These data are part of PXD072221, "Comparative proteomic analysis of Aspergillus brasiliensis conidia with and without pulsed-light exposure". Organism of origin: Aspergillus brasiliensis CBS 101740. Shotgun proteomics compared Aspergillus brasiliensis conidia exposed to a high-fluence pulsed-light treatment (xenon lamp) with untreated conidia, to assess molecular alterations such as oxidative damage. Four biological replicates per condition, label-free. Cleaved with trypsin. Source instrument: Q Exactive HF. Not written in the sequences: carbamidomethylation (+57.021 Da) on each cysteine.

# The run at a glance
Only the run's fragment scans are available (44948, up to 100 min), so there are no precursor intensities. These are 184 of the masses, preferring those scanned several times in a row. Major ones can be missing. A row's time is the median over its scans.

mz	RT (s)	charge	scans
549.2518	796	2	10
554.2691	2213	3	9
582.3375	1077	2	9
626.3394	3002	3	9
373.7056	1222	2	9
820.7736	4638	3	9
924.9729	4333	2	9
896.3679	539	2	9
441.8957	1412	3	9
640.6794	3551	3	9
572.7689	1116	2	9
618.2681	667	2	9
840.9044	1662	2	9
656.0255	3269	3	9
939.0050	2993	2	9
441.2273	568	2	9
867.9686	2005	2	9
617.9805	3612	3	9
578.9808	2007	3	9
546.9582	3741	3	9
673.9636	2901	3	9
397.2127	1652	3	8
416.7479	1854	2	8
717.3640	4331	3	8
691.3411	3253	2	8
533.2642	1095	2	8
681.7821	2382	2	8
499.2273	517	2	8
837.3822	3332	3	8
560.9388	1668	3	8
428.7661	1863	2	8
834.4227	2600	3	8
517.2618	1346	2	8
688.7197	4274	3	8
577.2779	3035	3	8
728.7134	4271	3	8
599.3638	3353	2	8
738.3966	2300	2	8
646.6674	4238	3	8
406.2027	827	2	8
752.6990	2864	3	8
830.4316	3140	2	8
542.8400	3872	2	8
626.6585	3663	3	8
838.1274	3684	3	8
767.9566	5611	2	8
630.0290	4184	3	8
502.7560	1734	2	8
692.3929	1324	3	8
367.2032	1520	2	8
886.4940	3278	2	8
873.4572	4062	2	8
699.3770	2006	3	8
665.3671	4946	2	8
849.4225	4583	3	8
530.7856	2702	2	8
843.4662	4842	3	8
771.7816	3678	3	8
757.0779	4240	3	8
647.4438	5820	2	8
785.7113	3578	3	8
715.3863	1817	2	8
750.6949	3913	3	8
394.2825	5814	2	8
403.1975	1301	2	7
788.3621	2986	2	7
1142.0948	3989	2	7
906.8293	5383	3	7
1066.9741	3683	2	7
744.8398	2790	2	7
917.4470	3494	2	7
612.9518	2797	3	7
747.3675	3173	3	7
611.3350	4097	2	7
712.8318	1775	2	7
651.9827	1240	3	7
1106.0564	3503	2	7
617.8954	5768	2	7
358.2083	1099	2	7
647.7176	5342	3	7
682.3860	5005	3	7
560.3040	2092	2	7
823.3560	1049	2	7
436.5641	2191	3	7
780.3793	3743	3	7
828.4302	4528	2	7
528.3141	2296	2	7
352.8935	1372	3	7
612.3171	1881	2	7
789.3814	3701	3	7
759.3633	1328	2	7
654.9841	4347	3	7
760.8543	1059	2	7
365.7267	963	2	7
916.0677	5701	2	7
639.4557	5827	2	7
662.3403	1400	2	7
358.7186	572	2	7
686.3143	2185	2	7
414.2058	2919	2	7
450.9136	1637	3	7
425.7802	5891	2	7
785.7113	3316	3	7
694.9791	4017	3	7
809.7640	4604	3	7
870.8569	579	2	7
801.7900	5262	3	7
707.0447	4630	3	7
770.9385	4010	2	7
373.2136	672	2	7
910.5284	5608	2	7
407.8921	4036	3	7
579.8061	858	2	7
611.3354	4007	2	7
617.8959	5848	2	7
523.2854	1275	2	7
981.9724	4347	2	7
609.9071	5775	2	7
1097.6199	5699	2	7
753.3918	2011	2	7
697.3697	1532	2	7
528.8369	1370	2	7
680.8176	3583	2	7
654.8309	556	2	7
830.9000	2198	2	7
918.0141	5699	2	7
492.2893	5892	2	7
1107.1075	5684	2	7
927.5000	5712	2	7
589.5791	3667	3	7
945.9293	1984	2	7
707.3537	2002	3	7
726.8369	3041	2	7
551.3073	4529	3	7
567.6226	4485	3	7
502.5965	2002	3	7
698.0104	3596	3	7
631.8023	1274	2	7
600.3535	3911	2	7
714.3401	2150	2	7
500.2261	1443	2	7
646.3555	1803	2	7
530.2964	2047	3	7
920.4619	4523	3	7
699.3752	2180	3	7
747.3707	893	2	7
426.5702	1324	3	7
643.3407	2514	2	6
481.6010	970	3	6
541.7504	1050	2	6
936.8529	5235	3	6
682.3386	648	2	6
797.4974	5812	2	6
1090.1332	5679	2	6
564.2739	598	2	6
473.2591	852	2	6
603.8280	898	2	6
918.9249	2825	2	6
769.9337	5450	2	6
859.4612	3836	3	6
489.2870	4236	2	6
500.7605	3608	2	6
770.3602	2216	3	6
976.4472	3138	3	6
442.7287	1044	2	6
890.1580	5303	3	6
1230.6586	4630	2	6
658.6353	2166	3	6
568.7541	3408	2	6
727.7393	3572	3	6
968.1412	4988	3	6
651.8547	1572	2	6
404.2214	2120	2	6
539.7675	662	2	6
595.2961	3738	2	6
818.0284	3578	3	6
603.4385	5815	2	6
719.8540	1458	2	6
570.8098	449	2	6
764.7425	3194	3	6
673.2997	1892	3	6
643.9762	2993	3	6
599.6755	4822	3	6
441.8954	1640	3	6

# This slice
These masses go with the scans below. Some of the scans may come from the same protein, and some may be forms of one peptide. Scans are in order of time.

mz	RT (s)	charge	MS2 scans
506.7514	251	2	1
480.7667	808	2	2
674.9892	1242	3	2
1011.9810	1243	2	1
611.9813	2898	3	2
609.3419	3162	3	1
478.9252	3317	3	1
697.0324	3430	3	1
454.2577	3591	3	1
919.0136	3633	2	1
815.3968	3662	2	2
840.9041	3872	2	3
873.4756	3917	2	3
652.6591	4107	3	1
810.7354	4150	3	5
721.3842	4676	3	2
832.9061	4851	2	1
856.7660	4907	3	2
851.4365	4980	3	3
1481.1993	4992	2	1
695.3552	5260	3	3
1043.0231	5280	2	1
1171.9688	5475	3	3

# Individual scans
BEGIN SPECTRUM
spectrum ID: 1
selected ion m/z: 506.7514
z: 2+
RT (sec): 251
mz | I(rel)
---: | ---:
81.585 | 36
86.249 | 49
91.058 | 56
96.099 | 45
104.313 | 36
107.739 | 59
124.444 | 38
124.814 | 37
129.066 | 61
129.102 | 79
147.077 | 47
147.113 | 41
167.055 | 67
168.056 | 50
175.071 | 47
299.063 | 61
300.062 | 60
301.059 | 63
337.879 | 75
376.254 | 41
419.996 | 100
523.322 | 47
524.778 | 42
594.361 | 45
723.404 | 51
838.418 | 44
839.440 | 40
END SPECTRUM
Fragment assignments: 147.11 is y1 +K; 376.25 is y3 +TK; 523.32 is y4 +F; 594.36 is y5 +A; 723.40 is y6 +E; 838.42 is y7 +D; 175.07 is b2 +SS; 129.10 is y1-H2O; 147.08 is a2
ID: SSDEAFTKK [firm]
From: Endoplasmic reticulum chaperone BIP (ASPBRDRAFT_42852, A0A1L9UIM5)

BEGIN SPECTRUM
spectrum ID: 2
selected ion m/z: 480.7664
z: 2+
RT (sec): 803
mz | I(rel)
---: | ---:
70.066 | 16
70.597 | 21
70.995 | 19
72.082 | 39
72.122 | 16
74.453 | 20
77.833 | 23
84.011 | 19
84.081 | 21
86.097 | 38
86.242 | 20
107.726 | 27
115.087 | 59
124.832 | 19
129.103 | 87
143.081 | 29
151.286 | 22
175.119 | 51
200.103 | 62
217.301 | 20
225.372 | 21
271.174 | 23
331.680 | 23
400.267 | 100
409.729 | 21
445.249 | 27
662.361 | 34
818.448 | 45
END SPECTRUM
Fragment assignments: 175.12 is y1 +R; 400.27 is y3 +PK; 662.36 is y5 +FD; 331.68 is y5++; 818.45 is y7 +GV; 409.73 is y7++; 445.25 is y8++ +A; 143.08 is b2 +AA; 200.10 is b3 +G; 115.09 is a2; 70.07 is imm. P; 72.08 is imm. V; 84.08 is imm. K-NH3
ID: AAGVFDPKR [firm]
From: malate dehydrogenase (ASPBRDRAFT_67945, A0A1L9UC22)

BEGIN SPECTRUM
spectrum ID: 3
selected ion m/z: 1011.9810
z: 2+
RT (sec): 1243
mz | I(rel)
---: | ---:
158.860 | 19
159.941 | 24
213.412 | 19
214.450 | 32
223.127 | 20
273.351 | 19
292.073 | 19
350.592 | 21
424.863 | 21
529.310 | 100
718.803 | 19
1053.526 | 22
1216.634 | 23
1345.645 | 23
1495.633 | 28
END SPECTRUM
Fragment assignments: 529.31 is y5; 1053.53 is y10; 1345.65 is y12 +EY
ID: AETFTQEYSGHKDPSAVR [tentative]
From: malate dehydrogenase (ASPBRDRAFT_67945, A0A1L9UC22), if the peptide is right

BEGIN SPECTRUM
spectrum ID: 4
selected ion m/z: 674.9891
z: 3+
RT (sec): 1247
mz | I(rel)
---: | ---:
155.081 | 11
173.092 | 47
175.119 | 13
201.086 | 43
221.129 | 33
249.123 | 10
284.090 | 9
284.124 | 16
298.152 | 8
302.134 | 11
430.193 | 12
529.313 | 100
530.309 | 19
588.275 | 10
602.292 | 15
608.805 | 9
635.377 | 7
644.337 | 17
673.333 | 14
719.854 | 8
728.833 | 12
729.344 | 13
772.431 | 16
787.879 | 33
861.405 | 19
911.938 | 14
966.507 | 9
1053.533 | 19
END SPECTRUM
Fragment assignments: 175.12 is y1 +R; 529.31 is y5; 644.34 is y6 +D; 772.43 is y7 +K; 966.51 is y9 +GH; 1053.53 is y10 +S; 608.81 is y11++ +Y; 673.33 is y12++ +E; 787.88 is y14++ +TQ; 861.41 is y15++ +F; 911.94 is y16++ +T; 201.09 is b2 +AE; 302.13 is b3 +T; 728.83 is y13-NH3++; 284.12 is b3-H2O; 173.09 is a2; 221.13 is TF-CO internal; 249.12 is TF internal
ID: AETFTQEYSGHKDPSAVR [firm]
From: malate dehydrogenase (ASPBRDRAFT_67945, A0A1L9UC22)

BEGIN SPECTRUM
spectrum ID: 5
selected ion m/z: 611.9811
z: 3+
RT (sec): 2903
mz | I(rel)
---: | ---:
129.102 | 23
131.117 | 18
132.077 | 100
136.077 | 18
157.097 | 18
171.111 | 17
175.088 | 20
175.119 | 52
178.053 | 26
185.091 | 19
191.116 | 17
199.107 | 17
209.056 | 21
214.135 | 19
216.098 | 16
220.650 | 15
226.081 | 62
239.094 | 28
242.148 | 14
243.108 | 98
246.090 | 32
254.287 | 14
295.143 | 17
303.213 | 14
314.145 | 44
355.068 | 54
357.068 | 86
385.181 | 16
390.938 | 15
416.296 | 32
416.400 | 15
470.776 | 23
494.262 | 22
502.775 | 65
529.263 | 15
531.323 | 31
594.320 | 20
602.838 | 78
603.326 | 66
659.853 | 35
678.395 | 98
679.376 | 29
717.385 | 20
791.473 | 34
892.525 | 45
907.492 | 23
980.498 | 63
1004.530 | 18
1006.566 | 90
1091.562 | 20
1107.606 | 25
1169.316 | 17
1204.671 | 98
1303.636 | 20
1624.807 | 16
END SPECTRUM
Fragment assignments: 175.12 is y1 +R; 303.21 is y2 +K; 416.30 is y3 +I; 531.32 is y4 +D; 678.40 is y5 +F; 791.47 is y6 +I; 892.53 is y7 +T; 1006.57 is y8 +N; 1107.61 is y9 +T; 1204.67 is y10 +P; 602.84 is y10++; 659.85 is y11++ +N; 243.11 is b2 +NQ; 314.15 is b3 +A; 385.18 is b4 +A; 594.32 is y10-NH3++; 226.08 is b2-NH3; 171.11 is PT-CO internal; 199.11 is PT internal; 216.10 is TN internal; 246.09 is MN internal
ID: NQAAMNPTNTIFDIKR [firm]
From: Endoplasmic reticulum chaperone BIP (ASPBRDRAFT_42852, A0A1L9UIM5)

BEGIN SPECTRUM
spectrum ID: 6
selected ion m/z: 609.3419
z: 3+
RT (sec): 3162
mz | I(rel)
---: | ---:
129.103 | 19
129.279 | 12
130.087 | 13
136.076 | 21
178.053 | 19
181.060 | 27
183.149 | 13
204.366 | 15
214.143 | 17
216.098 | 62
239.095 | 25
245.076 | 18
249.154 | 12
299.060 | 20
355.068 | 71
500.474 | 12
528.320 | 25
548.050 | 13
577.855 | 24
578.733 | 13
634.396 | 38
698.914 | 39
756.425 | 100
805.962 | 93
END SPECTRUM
Fragment assignments: 528.32 is y10++; 577.86 is y11++ +V; 634.40 is y12++ +I; 698.91 is y13++ +E; 756.43 is y14++ +D; 805.96 is y15++ +V; 216.10 is b2 +SQ; 245.08 is DE internal
ID: SQVDEIVLVGGSTRIPR [good]
From: Endoplasmic reticulum chaperone BIP (ASPBRDRAFT_42852, A0A1L9UIM5)

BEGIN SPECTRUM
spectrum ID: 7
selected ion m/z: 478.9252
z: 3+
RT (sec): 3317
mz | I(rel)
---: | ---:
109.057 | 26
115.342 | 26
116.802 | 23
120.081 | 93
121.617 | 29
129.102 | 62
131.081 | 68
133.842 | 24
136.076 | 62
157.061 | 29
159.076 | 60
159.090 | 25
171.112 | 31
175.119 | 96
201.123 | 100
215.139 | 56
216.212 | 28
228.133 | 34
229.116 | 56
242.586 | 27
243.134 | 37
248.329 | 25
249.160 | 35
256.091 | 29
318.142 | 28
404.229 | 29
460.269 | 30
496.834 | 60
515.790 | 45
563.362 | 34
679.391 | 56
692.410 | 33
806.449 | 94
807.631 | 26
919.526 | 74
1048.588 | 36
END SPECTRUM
Fragment assignments: 175.12 is y1 +R; 563.36 is y4 +LFK; 692.41 is y5 +E; 806.45 is y6 +N; 919.53 is y7 +I; 460.27 is y7++; 1048.59 is y8 +E; 159.08 is b2 +AS; 515.79 is y8-H2O++; 256.09 is b3-H2O; 131.08 is a2; 201.12 is DL-CO internal; 215.14 is LE-CO internal; 228.13 is IN internal; 229.12 is DL internal; 243.13 is LE internal; 120.08 is imm. F
ID: ASDLEINELFKR [firm]
From: MPN domain-containing protein (ASPBRDRAFT_123548, A0A1L9UMY9)

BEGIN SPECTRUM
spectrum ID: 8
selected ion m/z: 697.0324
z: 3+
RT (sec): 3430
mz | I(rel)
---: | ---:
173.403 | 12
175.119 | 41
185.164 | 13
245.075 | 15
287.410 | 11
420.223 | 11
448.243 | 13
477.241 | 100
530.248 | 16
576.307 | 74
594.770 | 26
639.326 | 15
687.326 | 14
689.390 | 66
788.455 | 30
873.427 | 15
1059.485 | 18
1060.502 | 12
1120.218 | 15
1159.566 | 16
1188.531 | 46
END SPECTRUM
Fragment assignments: 175.12 is y1 +R; 420.22 is y4 +GST; 477.24 is y5 +G; 576.31 is y6 +V; 689.39 is y7 +L; 788.46 is y8 +V; 1059.49 is b10; 530.25 is b10++; 1188.53 is b11 +E; 594.77 is b11++; 245.08 is DE internal
ID: DSGLEKSQVDEIVLVGGSTR [good]
From: Endoplasmic reticulum chaperone BIP (ASPBRDRAFT_42852, A0A1L9UIM5)

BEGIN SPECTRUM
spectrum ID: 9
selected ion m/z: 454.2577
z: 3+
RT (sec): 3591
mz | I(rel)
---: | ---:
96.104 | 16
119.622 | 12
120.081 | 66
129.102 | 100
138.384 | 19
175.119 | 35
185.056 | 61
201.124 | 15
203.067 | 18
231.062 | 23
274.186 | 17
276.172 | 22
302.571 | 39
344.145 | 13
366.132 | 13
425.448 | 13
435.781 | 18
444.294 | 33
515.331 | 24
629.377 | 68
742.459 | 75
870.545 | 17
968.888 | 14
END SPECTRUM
Fragment assignments: 175.12 is y1 +R; 274.19 is y2 +V; 444.29 is y4 +GI; 515.33 is y5 +A; 629.38 is y6 +N; 742.46 is y7 +I; 870.55 is y8 +K; 435.78 is y8++; 231.06 is b2 +DD; 344.15 is b3 +L; 203.07 is a2; 276.17 is FK internal; 120.08 is imm. F
ID: DDLFKINAGIVR [firm]
From: malate dehydrogenase (ASPBRDRAFT_67945, A0A1L9UC22)

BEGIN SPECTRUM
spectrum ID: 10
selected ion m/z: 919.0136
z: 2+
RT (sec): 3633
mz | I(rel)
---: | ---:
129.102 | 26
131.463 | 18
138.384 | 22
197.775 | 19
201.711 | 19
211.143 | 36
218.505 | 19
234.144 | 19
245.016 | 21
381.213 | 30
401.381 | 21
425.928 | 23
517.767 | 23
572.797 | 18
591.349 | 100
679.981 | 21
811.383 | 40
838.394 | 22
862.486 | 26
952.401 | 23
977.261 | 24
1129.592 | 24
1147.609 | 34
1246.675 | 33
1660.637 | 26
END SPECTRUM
Fragment assignments: 234.14 is y2 +SK; 381.21 is y3 +F; 591.35 is y5 +PL; 211.14 is b2 +IP; 517.77 is b11++; 1147.61 is b12 +I; 1246.68 is b13 +V; 129.10 is y1-H2O; 1129.59 is b12-H2O
ID: IPVVGGHSGETIVPLFSK [good]
From: malate dehydrogenase (ASPBRDRAFT_67945, A0A1L9UC22)

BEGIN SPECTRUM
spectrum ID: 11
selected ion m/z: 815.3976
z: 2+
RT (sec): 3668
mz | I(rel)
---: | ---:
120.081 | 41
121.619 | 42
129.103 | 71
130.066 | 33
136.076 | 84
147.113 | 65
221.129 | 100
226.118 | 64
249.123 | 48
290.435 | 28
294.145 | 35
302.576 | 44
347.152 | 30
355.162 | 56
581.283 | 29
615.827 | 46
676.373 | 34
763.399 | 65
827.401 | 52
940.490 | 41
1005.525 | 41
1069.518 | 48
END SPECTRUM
Fragment assignments: 147.11 is y1 +K; 294.15 is y2 +M(ox); 827.40 is y7; 940.49 is y8 +I; 1069.52 is y9 +E; 249.12 is b2 +TF; 129.10 is y1-H2O; 676.37 is y6-CH4SO; 763.40 is y7-CH4SO; 1005.53 is y9-CH4SO; 221.13 is a2; 355.16 is PQE internal; 120.08 is imm. F
ID: TFSPQEISSM(ox)VLM(ox)K [good]
From: Endoplasmic reticulum chaperone BIP (ASPBRDRAFT_42852, A0A1L9UIM5)

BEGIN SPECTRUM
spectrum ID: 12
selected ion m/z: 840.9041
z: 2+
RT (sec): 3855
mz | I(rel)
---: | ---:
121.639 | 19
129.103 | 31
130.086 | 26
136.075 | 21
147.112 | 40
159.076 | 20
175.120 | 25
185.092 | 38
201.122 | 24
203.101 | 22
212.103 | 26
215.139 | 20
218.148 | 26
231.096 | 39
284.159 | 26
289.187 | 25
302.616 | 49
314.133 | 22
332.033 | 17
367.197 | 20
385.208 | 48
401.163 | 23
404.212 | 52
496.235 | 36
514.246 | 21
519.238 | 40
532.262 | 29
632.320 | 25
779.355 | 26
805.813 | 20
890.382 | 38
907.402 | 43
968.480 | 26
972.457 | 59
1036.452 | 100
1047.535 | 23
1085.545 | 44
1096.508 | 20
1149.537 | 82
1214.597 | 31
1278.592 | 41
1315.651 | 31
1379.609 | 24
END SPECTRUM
Fragment assignments: 147.11 is y1 +K; 218.15 is y2 +A; 289.19 is y3 +A; 404.21 is y4 +D; 519.24 is y5 +D; 632.32 is y6 +I; 779.36 is y7 +M(ox); 907.40 is y8 +Q; 1036.45 is y9 +E; 1149.54 is y10 +I; 1278.59 is y11 +E; 1379.61 is y12 +T; 201.12 is b2 +LS; 532.26 is b5 +TTE; 129.10 is y1-H2O; 130.09 is y1-NH3; 890.38 is y8-NH3; 972.46 is y9-CH4SO; 1085.55 is y10-CH4SO; 284.16 is b3-H2O; 385.21 is b4-H2O; 514.25 is b5-H2O; 185.09 is TT-H2O internal; 203.10 is TT internal; 231.10 is TE internal
ID: LSTTEIEQM(ox)IDDAAK [firm]
From: Endoplasmic reticulum chaperone BIP (ASPBRDRAFT_42852, A0A1L9UIM5)

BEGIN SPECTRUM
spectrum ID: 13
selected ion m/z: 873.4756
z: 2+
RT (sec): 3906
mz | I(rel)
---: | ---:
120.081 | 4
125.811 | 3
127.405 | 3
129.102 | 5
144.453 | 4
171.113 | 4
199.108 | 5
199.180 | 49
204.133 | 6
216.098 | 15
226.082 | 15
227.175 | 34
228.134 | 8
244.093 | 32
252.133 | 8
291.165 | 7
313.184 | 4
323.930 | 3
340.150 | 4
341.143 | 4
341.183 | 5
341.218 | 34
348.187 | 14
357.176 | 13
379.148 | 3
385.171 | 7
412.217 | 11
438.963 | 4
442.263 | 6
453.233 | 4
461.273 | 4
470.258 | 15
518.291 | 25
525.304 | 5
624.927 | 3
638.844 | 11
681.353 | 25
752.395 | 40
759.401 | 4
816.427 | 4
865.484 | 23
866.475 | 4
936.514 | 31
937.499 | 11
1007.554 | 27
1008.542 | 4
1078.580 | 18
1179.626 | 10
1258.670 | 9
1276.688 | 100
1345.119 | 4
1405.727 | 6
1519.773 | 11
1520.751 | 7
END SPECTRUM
Fragment assignments: 204.13 is y2 +GK; 291.17 is y3 +S; 348.19 is y4 +G; 461.27 is y5 +L; 518.29 is y6 +G; 681.35 is y7 +Y; 752.40 is y8 +A; 865.48 is y9 +I; 936.51 is y10 +A; 1007.55 is y11 +A; 1078.58 is y12 +A; 1179.63 is y13 +T; 1276.69 is y14 +P; 638.84 is y14++; 1405.73 is y15 +E; 1519.77 is y16 +N; 227.18 is b2 +II; 341.22 is b3 +N; 470.26 is b4 +E; 129.10 is y1-H2O; 1258.67 is y14-H2O; 453.23 is b4-NH3; 199.18 is a2; 442.26 is a4; 171.11 is GL internal; 199.11 is PT internal; 216.10 is NE-CO internal; 226.08 is NE-H2O internal; 228.13 is IN internal; 244.09 is NE internal; 341.14 is NEP internal; 341.18 is PTAA internal; 357.18 is INE internal; 412.22 is PTAAA internal; 525.30 is PTAAAI internal
ID: IINEPTAAAIAYGLGSGK [firm]
From: Endoplasmic reticulum chaperone BIP (ASPBRDRAFT_42852, A0A1L9UIM5)

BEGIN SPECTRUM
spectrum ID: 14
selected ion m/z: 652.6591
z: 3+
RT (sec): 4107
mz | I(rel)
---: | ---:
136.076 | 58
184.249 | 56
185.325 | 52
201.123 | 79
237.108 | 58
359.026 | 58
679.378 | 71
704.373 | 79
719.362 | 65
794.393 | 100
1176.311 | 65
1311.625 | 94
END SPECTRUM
Against scan 12, the neutral mass is about 275.16 Da heavier. Recurring here: that scan's b2. Moved by the same mass: that scan's y4 to 679.38 (y6 here), y5 to 794.39 (y7 here), y9 to 1311.63 (y11 here).
Fragment assignments: 679.38 is y6; 794.39 is y7 +D; 1311.63 is y11; 201.12 is b2 +LS
ID: LSTTEIEQM(ox)IDDAAKFK [good]
From: Endoplasmic reticulum chaperone BIP (ASPBRDRAFT_42852, A0A1L9UIM5)

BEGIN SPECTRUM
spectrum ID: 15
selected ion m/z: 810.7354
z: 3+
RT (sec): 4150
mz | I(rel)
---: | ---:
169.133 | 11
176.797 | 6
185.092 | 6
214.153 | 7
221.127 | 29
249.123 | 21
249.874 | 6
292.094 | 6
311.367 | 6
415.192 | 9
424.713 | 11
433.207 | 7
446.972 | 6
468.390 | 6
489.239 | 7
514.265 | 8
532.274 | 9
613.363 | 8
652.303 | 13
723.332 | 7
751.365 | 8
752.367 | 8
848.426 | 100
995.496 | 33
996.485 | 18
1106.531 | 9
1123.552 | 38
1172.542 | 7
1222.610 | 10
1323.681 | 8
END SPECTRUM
Fragment assignments: 489.24 is y4; 652.30 is y5 +Y; 751.37 is y6 +V; 848.43 is y7 +P; 424.71 is y7++; 995.50 is y8 +F; 1123.55 is y9 +Q; 1222.61 is y10 +V; 1323.68 is y11 +T; 249.12 is b2 +TF; 1106.53 is y9-NH3; 433.21 is b4-H2O; 532.27 is b5-H2O; 221.13 is a2
ID: TFTTVVDNQTTVQFPVYQGER [good]
From: Endoplasmic reticulum chaperone BIP (ASPBRDRAFT_42852, A0A1L9UIM5)

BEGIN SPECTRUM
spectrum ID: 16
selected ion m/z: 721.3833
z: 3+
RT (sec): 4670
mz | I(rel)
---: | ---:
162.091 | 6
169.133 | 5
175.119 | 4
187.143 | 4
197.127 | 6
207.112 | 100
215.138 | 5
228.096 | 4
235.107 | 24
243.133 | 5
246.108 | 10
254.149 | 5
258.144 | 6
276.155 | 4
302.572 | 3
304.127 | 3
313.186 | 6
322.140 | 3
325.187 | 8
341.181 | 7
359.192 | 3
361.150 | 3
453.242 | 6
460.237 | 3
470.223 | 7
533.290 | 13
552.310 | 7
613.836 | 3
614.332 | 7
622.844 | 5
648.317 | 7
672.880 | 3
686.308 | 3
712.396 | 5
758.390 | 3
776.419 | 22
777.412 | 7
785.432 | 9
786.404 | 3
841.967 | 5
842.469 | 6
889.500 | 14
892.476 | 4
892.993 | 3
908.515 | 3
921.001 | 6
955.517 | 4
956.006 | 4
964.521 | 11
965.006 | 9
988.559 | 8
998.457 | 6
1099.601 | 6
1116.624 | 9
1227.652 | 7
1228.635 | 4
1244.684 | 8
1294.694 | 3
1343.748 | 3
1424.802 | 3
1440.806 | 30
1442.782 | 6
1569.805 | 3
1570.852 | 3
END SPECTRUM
Fragment assignments: 276.16 is y2 +EK; 533.29 is y5 +SGL; 648.32 is y6 +D; 776.42 is y7 +K; 889.50 is y8 +L; 988.56 is y9 +V; 1116.62 is y10 +Q; 1244.68 is y11 +Q; 622.84 is y11++; 1343.75 is y12 +V; 1440.81 is y13 +P; 785.43 is y14++ +E; 841.97 is y15++ +L; 921.00 is y17++ +GT; 964.52 is y18++ +S; 235.11 is b2 +SF; 322.14 is b3 +S; 258.14 is y2-H2O; 1099.60 is y10-NH3; 1227.65 is y11-NH3; 613.84 is y11-H2O++; 614.33 is y11-NH3++; 712.40 is y13-NH3++; 955.52 is y18-H2O++; 956.01 is y18-NH3++; 304.13 is b3-H2O; 361.15 is b4-H2O; 207.11 is a2; 169.13 is PV-CO internal; 187.14 is TL-CO internal; 197.13 is PV internal; 215.14 is TL internal; 228.10 is SGT-H2O internal; 243.13 is LE internal; 246.11 is SGT internal; 325.19 is PVQ internal; 359.19 is SGTL internal; 453.24 is PVQQ internal; 552.31 is PVQQV internal; 842.47 is y15++ M+1
ID: SFSGTLEPVQQVLKDSGLEK [firm]
From: Endoplasmic reticulum chaperone BIP (ASPBRDRAFT_42852, A0A1L9UIM5)

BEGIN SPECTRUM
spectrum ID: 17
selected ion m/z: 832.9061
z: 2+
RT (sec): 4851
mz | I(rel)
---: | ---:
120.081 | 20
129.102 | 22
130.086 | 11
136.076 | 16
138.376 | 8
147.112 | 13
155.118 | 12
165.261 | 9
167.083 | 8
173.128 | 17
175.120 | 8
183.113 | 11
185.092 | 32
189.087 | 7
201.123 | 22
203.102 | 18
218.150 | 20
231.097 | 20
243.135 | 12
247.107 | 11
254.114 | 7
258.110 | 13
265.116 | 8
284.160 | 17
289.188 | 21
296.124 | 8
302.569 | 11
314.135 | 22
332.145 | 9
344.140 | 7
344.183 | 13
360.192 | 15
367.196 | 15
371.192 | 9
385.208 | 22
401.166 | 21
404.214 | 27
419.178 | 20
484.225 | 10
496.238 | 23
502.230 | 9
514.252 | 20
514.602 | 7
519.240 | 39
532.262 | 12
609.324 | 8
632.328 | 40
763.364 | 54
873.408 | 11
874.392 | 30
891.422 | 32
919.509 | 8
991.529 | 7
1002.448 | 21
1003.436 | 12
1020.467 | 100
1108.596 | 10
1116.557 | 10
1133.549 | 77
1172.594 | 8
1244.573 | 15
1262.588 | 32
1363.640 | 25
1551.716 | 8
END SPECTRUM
Against scan 12, the neutral mass is about 16.00 Da lighter. The peaks in common include scan 12's b2, b5, y1, y2, y3, y4, y5 and y6. Shifted by that mass: that scan's y7 to 763.36, y8 to 891.42, y9 to 1020.47, y10 to 1133.55, y11 to 1262.59.
Fragment assignments: 147.11 is y1 +K; 218.15 is y2 +A; 289.19 is y3 +A; 404.21 is y4 +D; 519.24 is y5 +D; 632.33 is y6 +I; 763.36 is y7 +M; 891.42 is y8 +Q; 1020.47 is y9 +E; 1133.55 is y10 +I; 1262.59 is y11 +E; 1363.64 is y12 +T; 1551.72 is y14 +ST; 201.12 is b2 +LS; 532.26 is b5 +TTE; 129.10 is y1-H2O; 130.09 is y1-NH3; 873.41 is y8-H2O; 874.39 is y8-NH3; 1002.45 is y9-H2O; 1003.44 is y9-NH3; 183.11 is b2-H2O; 284.16 is b3-H2O; 385.21 is b4-H2O; 514.25 is b5-H2O; 1244.57 is b11-NH3; 173.13 is a2; 185.09 is TT-H2O internal; 189.09 is ST internal; 203.10 is TT internal; 231.10 is TE internal; 243.14 is EI internal; 258.11 is EQ internal; 314.14 is TTE-H2O internal; 332.15 is TTE internal; 344.18 is TEI internal; 371.19 is IEQ internal; 419.18 is STTE internal; 502.23 is IEQM internal
ID: LSTTEIEQMIDDAAK [firm]
From: Endoplasmic reticulum chaperone BIP (ASPBRDRAFT_42852, A0A1L9UIM5)

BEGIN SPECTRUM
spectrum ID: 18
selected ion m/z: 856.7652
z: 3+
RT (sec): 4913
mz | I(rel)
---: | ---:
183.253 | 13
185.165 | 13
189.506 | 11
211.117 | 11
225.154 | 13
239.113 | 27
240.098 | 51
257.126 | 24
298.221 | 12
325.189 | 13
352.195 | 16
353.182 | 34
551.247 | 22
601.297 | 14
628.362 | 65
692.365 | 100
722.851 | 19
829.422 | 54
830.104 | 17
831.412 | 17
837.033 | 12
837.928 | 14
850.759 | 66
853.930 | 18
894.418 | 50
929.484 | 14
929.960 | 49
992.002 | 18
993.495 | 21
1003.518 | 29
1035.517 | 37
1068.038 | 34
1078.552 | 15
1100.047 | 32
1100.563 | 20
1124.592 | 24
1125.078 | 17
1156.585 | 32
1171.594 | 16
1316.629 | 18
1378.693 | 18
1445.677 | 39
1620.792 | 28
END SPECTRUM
Fragment assignments: 692.37 is y6; 894.42 is y8 +SD; 993.50 is y9 +V; 853.93 is y15++; 992.00 is y17++ +YI; 1035.52 is y18++ +S; 1100.05 is y19++ +E; 1156.59 is y20++ +L; 257.13 is b2 +QQ; 837.93 is b14++; 628.36 is y6-CH4SO; 929.48 is y9-CH4SO; 1003.52 is y18-CH4SO++; 1068.04 is y19-CH4SO++; 239.11 is b2-H2O; 240.10 is b2-NH3; 352.20 is b3-H2O; 353.18 is b3-NH3; 1316.63 is b11-NH3; 1445.68 is b12-NH3; 722.85 is b12-H2O++; 829.42 is b14-NH3++; 929.96 is b16-H2O++; 850.76 is parent-H2O+++
ID: QQLESYISRVEEIVSDPTM(ox)SLK [good]
From: Endoplasmic reticulum chaperone BIP (ASPBRDRAFT_42852, A0A1L9UIM5)

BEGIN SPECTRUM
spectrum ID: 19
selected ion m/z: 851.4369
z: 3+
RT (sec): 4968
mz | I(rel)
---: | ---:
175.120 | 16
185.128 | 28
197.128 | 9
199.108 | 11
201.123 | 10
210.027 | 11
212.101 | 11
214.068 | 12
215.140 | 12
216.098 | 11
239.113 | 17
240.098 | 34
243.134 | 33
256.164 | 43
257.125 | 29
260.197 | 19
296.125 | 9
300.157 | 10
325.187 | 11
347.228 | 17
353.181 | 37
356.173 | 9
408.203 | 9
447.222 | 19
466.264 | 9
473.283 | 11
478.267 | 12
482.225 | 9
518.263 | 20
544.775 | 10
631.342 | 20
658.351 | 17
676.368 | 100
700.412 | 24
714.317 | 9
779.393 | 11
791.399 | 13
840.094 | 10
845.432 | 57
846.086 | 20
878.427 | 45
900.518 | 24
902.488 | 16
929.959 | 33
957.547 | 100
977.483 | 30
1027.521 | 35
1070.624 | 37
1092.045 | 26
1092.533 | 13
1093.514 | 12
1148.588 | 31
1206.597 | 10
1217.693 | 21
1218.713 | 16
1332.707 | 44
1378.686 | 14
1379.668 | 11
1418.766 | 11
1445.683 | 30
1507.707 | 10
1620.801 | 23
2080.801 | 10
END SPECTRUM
Relative to scan 18, this peptide measures about 15.98 Da lighter. Recurring here: that scan's b2. Moved by the same mass, divided by the ion's charge: scan 18's y6 to 676.37, y8 to 878.43, y18++ to 1027.52, y19++ to 1092.05, y20++ to 1148.59.
Fragment assignments: 260.20 is y2 +LK; 347.23 is y3 +S; 478.27 is y4 +M; 676.37 is y6 +PT; 791.40 is y7 +D; 878.43 is y8 +S; 977.48 is y9 +V; 902.49 is y16++; 1027.52 is y18++ +SY; 1092.05 is y19++ +E; 1148.59 is y20++ +L; 257.13 is b2 +QQ; 658.35 is y6-H2O; 239.11 is b2-H2O; 240.10 is b2-NH3; 353.18 is b3-NH3; 482.23 is b4-NH3; 544.78 is b9-NH3++; 1445.68 is b12-NH3; 779.39 is b13-H2O++; 929.96 is b16-H2O++; 845.43 is parent-H2O+++; 199.11 is PT internal; 201.12 is IS internal; 215.14 is LE-CO internal; 243.13 is LE internal
ID: QQLESYISRVEEIVSDPTMSLK [firm]
From: Endoplasmic reticulum chaperone BIP (ASPBRDRAFT_42852, A0A1L9UIM5)

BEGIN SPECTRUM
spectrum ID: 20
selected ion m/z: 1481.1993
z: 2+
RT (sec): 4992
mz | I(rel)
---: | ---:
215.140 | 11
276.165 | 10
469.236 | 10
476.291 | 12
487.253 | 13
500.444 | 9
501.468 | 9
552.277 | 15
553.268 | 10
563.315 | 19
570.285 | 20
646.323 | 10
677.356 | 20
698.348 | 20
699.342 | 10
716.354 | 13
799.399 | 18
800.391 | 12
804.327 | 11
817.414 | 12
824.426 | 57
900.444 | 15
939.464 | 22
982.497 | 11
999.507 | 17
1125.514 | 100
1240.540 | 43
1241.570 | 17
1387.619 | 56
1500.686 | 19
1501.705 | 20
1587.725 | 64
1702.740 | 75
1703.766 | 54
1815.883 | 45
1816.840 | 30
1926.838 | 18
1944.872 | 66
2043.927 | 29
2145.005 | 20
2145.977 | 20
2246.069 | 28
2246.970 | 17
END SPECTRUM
Fragment assignments: 276.17 is y2 +TR; 476.29 is y4 +SI; 563.32 is y5 +S; 677.36 is y6 +N; 824.43 is y7 +F; 939.46 is y8 +D; 1125.51 is y10 +GE; 1240.54 is y11 +D; 1387.62 is y12 +F; 1500.69 is y13 +L; 1587.73 is y14 +S; 1702.74 is y15 +D; 1944.87 is y17 +EI; 2043.93 is y18 +V; 2145.01 is y19 +T; 2246.07 is y20 +T; 215.14 is b2 +TL; 487.25 is b5 +SNA; 716.35 is b7 +TQ; 817.41 is b8 +T; 1926.84 is y17-H2O; 469.24 is b5-H2O; 570.29 is b6-H2O; 698.35 is b7-H2O; 699.34 is b7-NH3; 799.40 is b8-H2O; 800.39 is b8-NH3; 900.44 is b9-H2O; 999.51 is b10-H2O
ID: TLSNATQTTVEIDSLFDGEDFNSSITR [firm]
From: Endoplasmic reticulum chaperone BIP (ASPBRDRAFT_42852, A0A1L9UIM5)

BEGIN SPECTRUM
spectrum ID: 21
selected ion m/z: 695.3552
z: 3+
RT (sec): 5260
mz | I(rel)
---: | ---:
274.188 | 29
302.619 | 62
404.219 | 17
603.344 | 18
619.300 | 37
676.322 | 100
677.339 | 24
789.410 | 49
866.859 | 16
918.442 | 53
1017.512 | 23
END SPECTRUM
Fragment assignments: 404.22 is y4; 676.32 is y7 +GTN; 789.41 is y8 +L; 918.44 is y9 +E; 1017.51 is y10 +V; 619.30 is b6
ID: ATGLEFFSTLVELGTNGAEK [good]
From: malate dehydrogenase (ASPBRDRAFT_67945, A0A1L9UC22)

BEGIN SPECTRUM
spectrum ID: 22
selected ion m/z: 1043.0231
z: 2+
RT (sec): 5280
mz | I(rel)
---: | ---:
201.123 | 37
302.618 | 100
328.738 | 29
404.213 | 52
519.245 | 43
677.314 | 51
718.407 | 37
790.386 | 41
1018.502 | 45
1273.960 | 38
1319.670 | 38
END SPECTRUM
Relative to scan 21, the neutral mass is about 0.99 Da heavier. Shared peaks include that scan's y4. Moved by the same mass: scan 21's y7 to 677.31, y8 to 790.39, y10 to 1018.50.
Fragment assignments: 404.21 is y4; 519.25 is y5 +N(deam); 677.31 is y7 +GT; 790.39 is y8 +L; 1018.50 is y10 +VE; 1319.67 is y13 +STL
ID: ATGLEFFSTLVELGTN(deam)GAEK [good]
From: malate dehydrogenase (ASPBRDRAFT_67945, A0A1L9UC22)

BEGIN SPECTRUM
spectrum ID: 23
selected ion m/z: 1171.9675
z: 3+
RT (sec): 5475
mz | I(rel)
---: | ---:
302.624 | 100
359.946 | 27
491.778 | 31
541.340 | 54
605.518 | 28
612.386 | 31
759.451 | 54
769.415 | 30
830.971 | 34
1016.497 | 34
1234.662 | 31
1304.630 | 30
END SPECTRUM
Fragment assignments: 541.34 is y5; 612.39 is y6 +A; 759.45 is y7 +F; 1016.50 is b10
ID: ASSAETQDLLLLDVVPLSLGVAM(ox)EGNIFAPVVAR at M+2 [tentative]
From: Endoplasmic reticulum chaperone BIP (ASPBRDRAFT_42852, A0A1L9UIM5), if the peptide is right

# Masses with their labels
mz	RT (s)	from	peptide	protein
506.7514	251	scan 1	SSDEAFTKK	Endoplasmic reticulum chaperone BIP (A0A1L9UIM5)
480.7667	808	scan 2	AAGVFDPKR	malate dehydrogenase (A0A1L9UC22)
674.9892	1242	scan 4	AETFTQEYSGHKDPSAVR	malate dehydrogenase (A0A1L9UC22)
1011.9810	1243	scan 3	AETFTQEYSGHKDPSAVR (uncertain)	malate dehydrogenase (A0A1L9UC22), if the peptide is right
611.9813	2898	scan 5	NQAAMNPTNTIFDIKR	Endoplasmic reticulum chaperone BIP (A0A1L9UIM5)
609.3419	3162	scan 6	SQVDEIVLVGGSTRIPR	Endoplasmic reticulum chaperone BIP (A0A1L9UIM5)
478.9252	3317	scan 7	ASDLEINELFKR	MPN domain-containing protein (A0A1L9UMY9)
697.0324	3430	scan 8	DSGLEKSQVDEIVLVGGSTR	Endoplasmic reticulum chaperone BIP (A0A1L9UIM5)
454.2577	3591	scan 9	DDLFKINAGIVR	malate dehydrogenase (A0A1L9UC22)
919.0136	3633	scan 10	IPVVGGHSGETIVPLFSK	malate dehydrogenase (A0A1L9UC22)
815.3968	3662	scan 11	TFSPQEISSM(ox)VLM(ox)K	Endoplasmic reticulum chaperone BIP (A0A1L9UIM5)
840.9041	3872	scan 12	LSTTEIEQM(ox)IDDAAK	Endoplasmic reticulum chaperone BIP (A0A1L9UIM5)
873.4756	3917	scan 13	IINEPTAAAIAYGLGSGK	Endoplasmic reticulum chaperone BIP (A0A1L9UIM5)
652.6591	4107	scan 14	LSTTEIEQM(ox)IDDAAKFK	Endoplasmic reticulum chaperone BIP (A0A1L9UIM5)
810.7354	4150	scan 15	TFTTVVDNQTTVQFPVYQGER	Endoplasmic reticulum chaperone BIP (A0A1L9UIM5)
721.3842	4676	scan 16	SFSGTLEPVQQVLKDSGLEK	Endoplasmic reticulum chaperone BIP (A0A1L9UIM5)
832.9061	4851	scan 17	LSTTEIEQMIDDAAK	Endoplasmic reticulum chaperone BIP (A0A1L9UIM5)
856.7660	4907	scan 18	QQLESYISRVEEIVSDPTM(ox)SLK	Endoplasmic reticulum chaperone BIP (A0A1L9UIM5)
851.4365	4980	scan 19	QQLESYISRVEEIVSDPTMSLK	Endoplasmic reticulum chaperone BIP (A0A1L9UIM5)
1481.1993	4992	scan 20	TLSNATQTTVEIDSLFDGEDFNSSITR	Endoplasmic reticulum chaperone BIP (A0A1L9UIM5)
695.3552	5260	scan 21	ATGLEFFSTLVELGTNGAEK	malate dehydrogenase (A0A1L9UC22)
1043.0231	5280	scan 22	ATGLEFFSTLVELGTN(deam)GAEK	malate dehydrogenase (A0A1L9UC22)
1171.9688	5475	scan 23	ASSAETQDLLLLDVVPLSLGVAM(ox)EGNIFAPVVAR at M+2 (uncertain)	Endoplasmic reticulum chaperone BIP (A0A1L9UIM5), if the peptide is right

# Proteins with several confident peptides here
- Scans 1, 5, 6, 8, 11, 12, 13, 14, 15, 16, 17, 18, 19 and 20: 12 peptides of Endoplasmic reticulum chaperone BIP (ASPBRDRAFT_42852, A0A1L9UIM5). These scans cover residues 60-75, 116-129, 175-192, 277-303, 313-349, 432-452, 515-540 and 545-566 of its 614 residues. Scan 23 may belong here too.
- Scans 2, 4, 9, 10, 21 and 22: 5 peptides of malate dehydrogenase (ASPBRDRAFT_67945, A0A1L9UC22). These scans cover residues 89-100, 135-143, 155-190 and 271-290 of its 330 residues. Scan 3 may belong here too.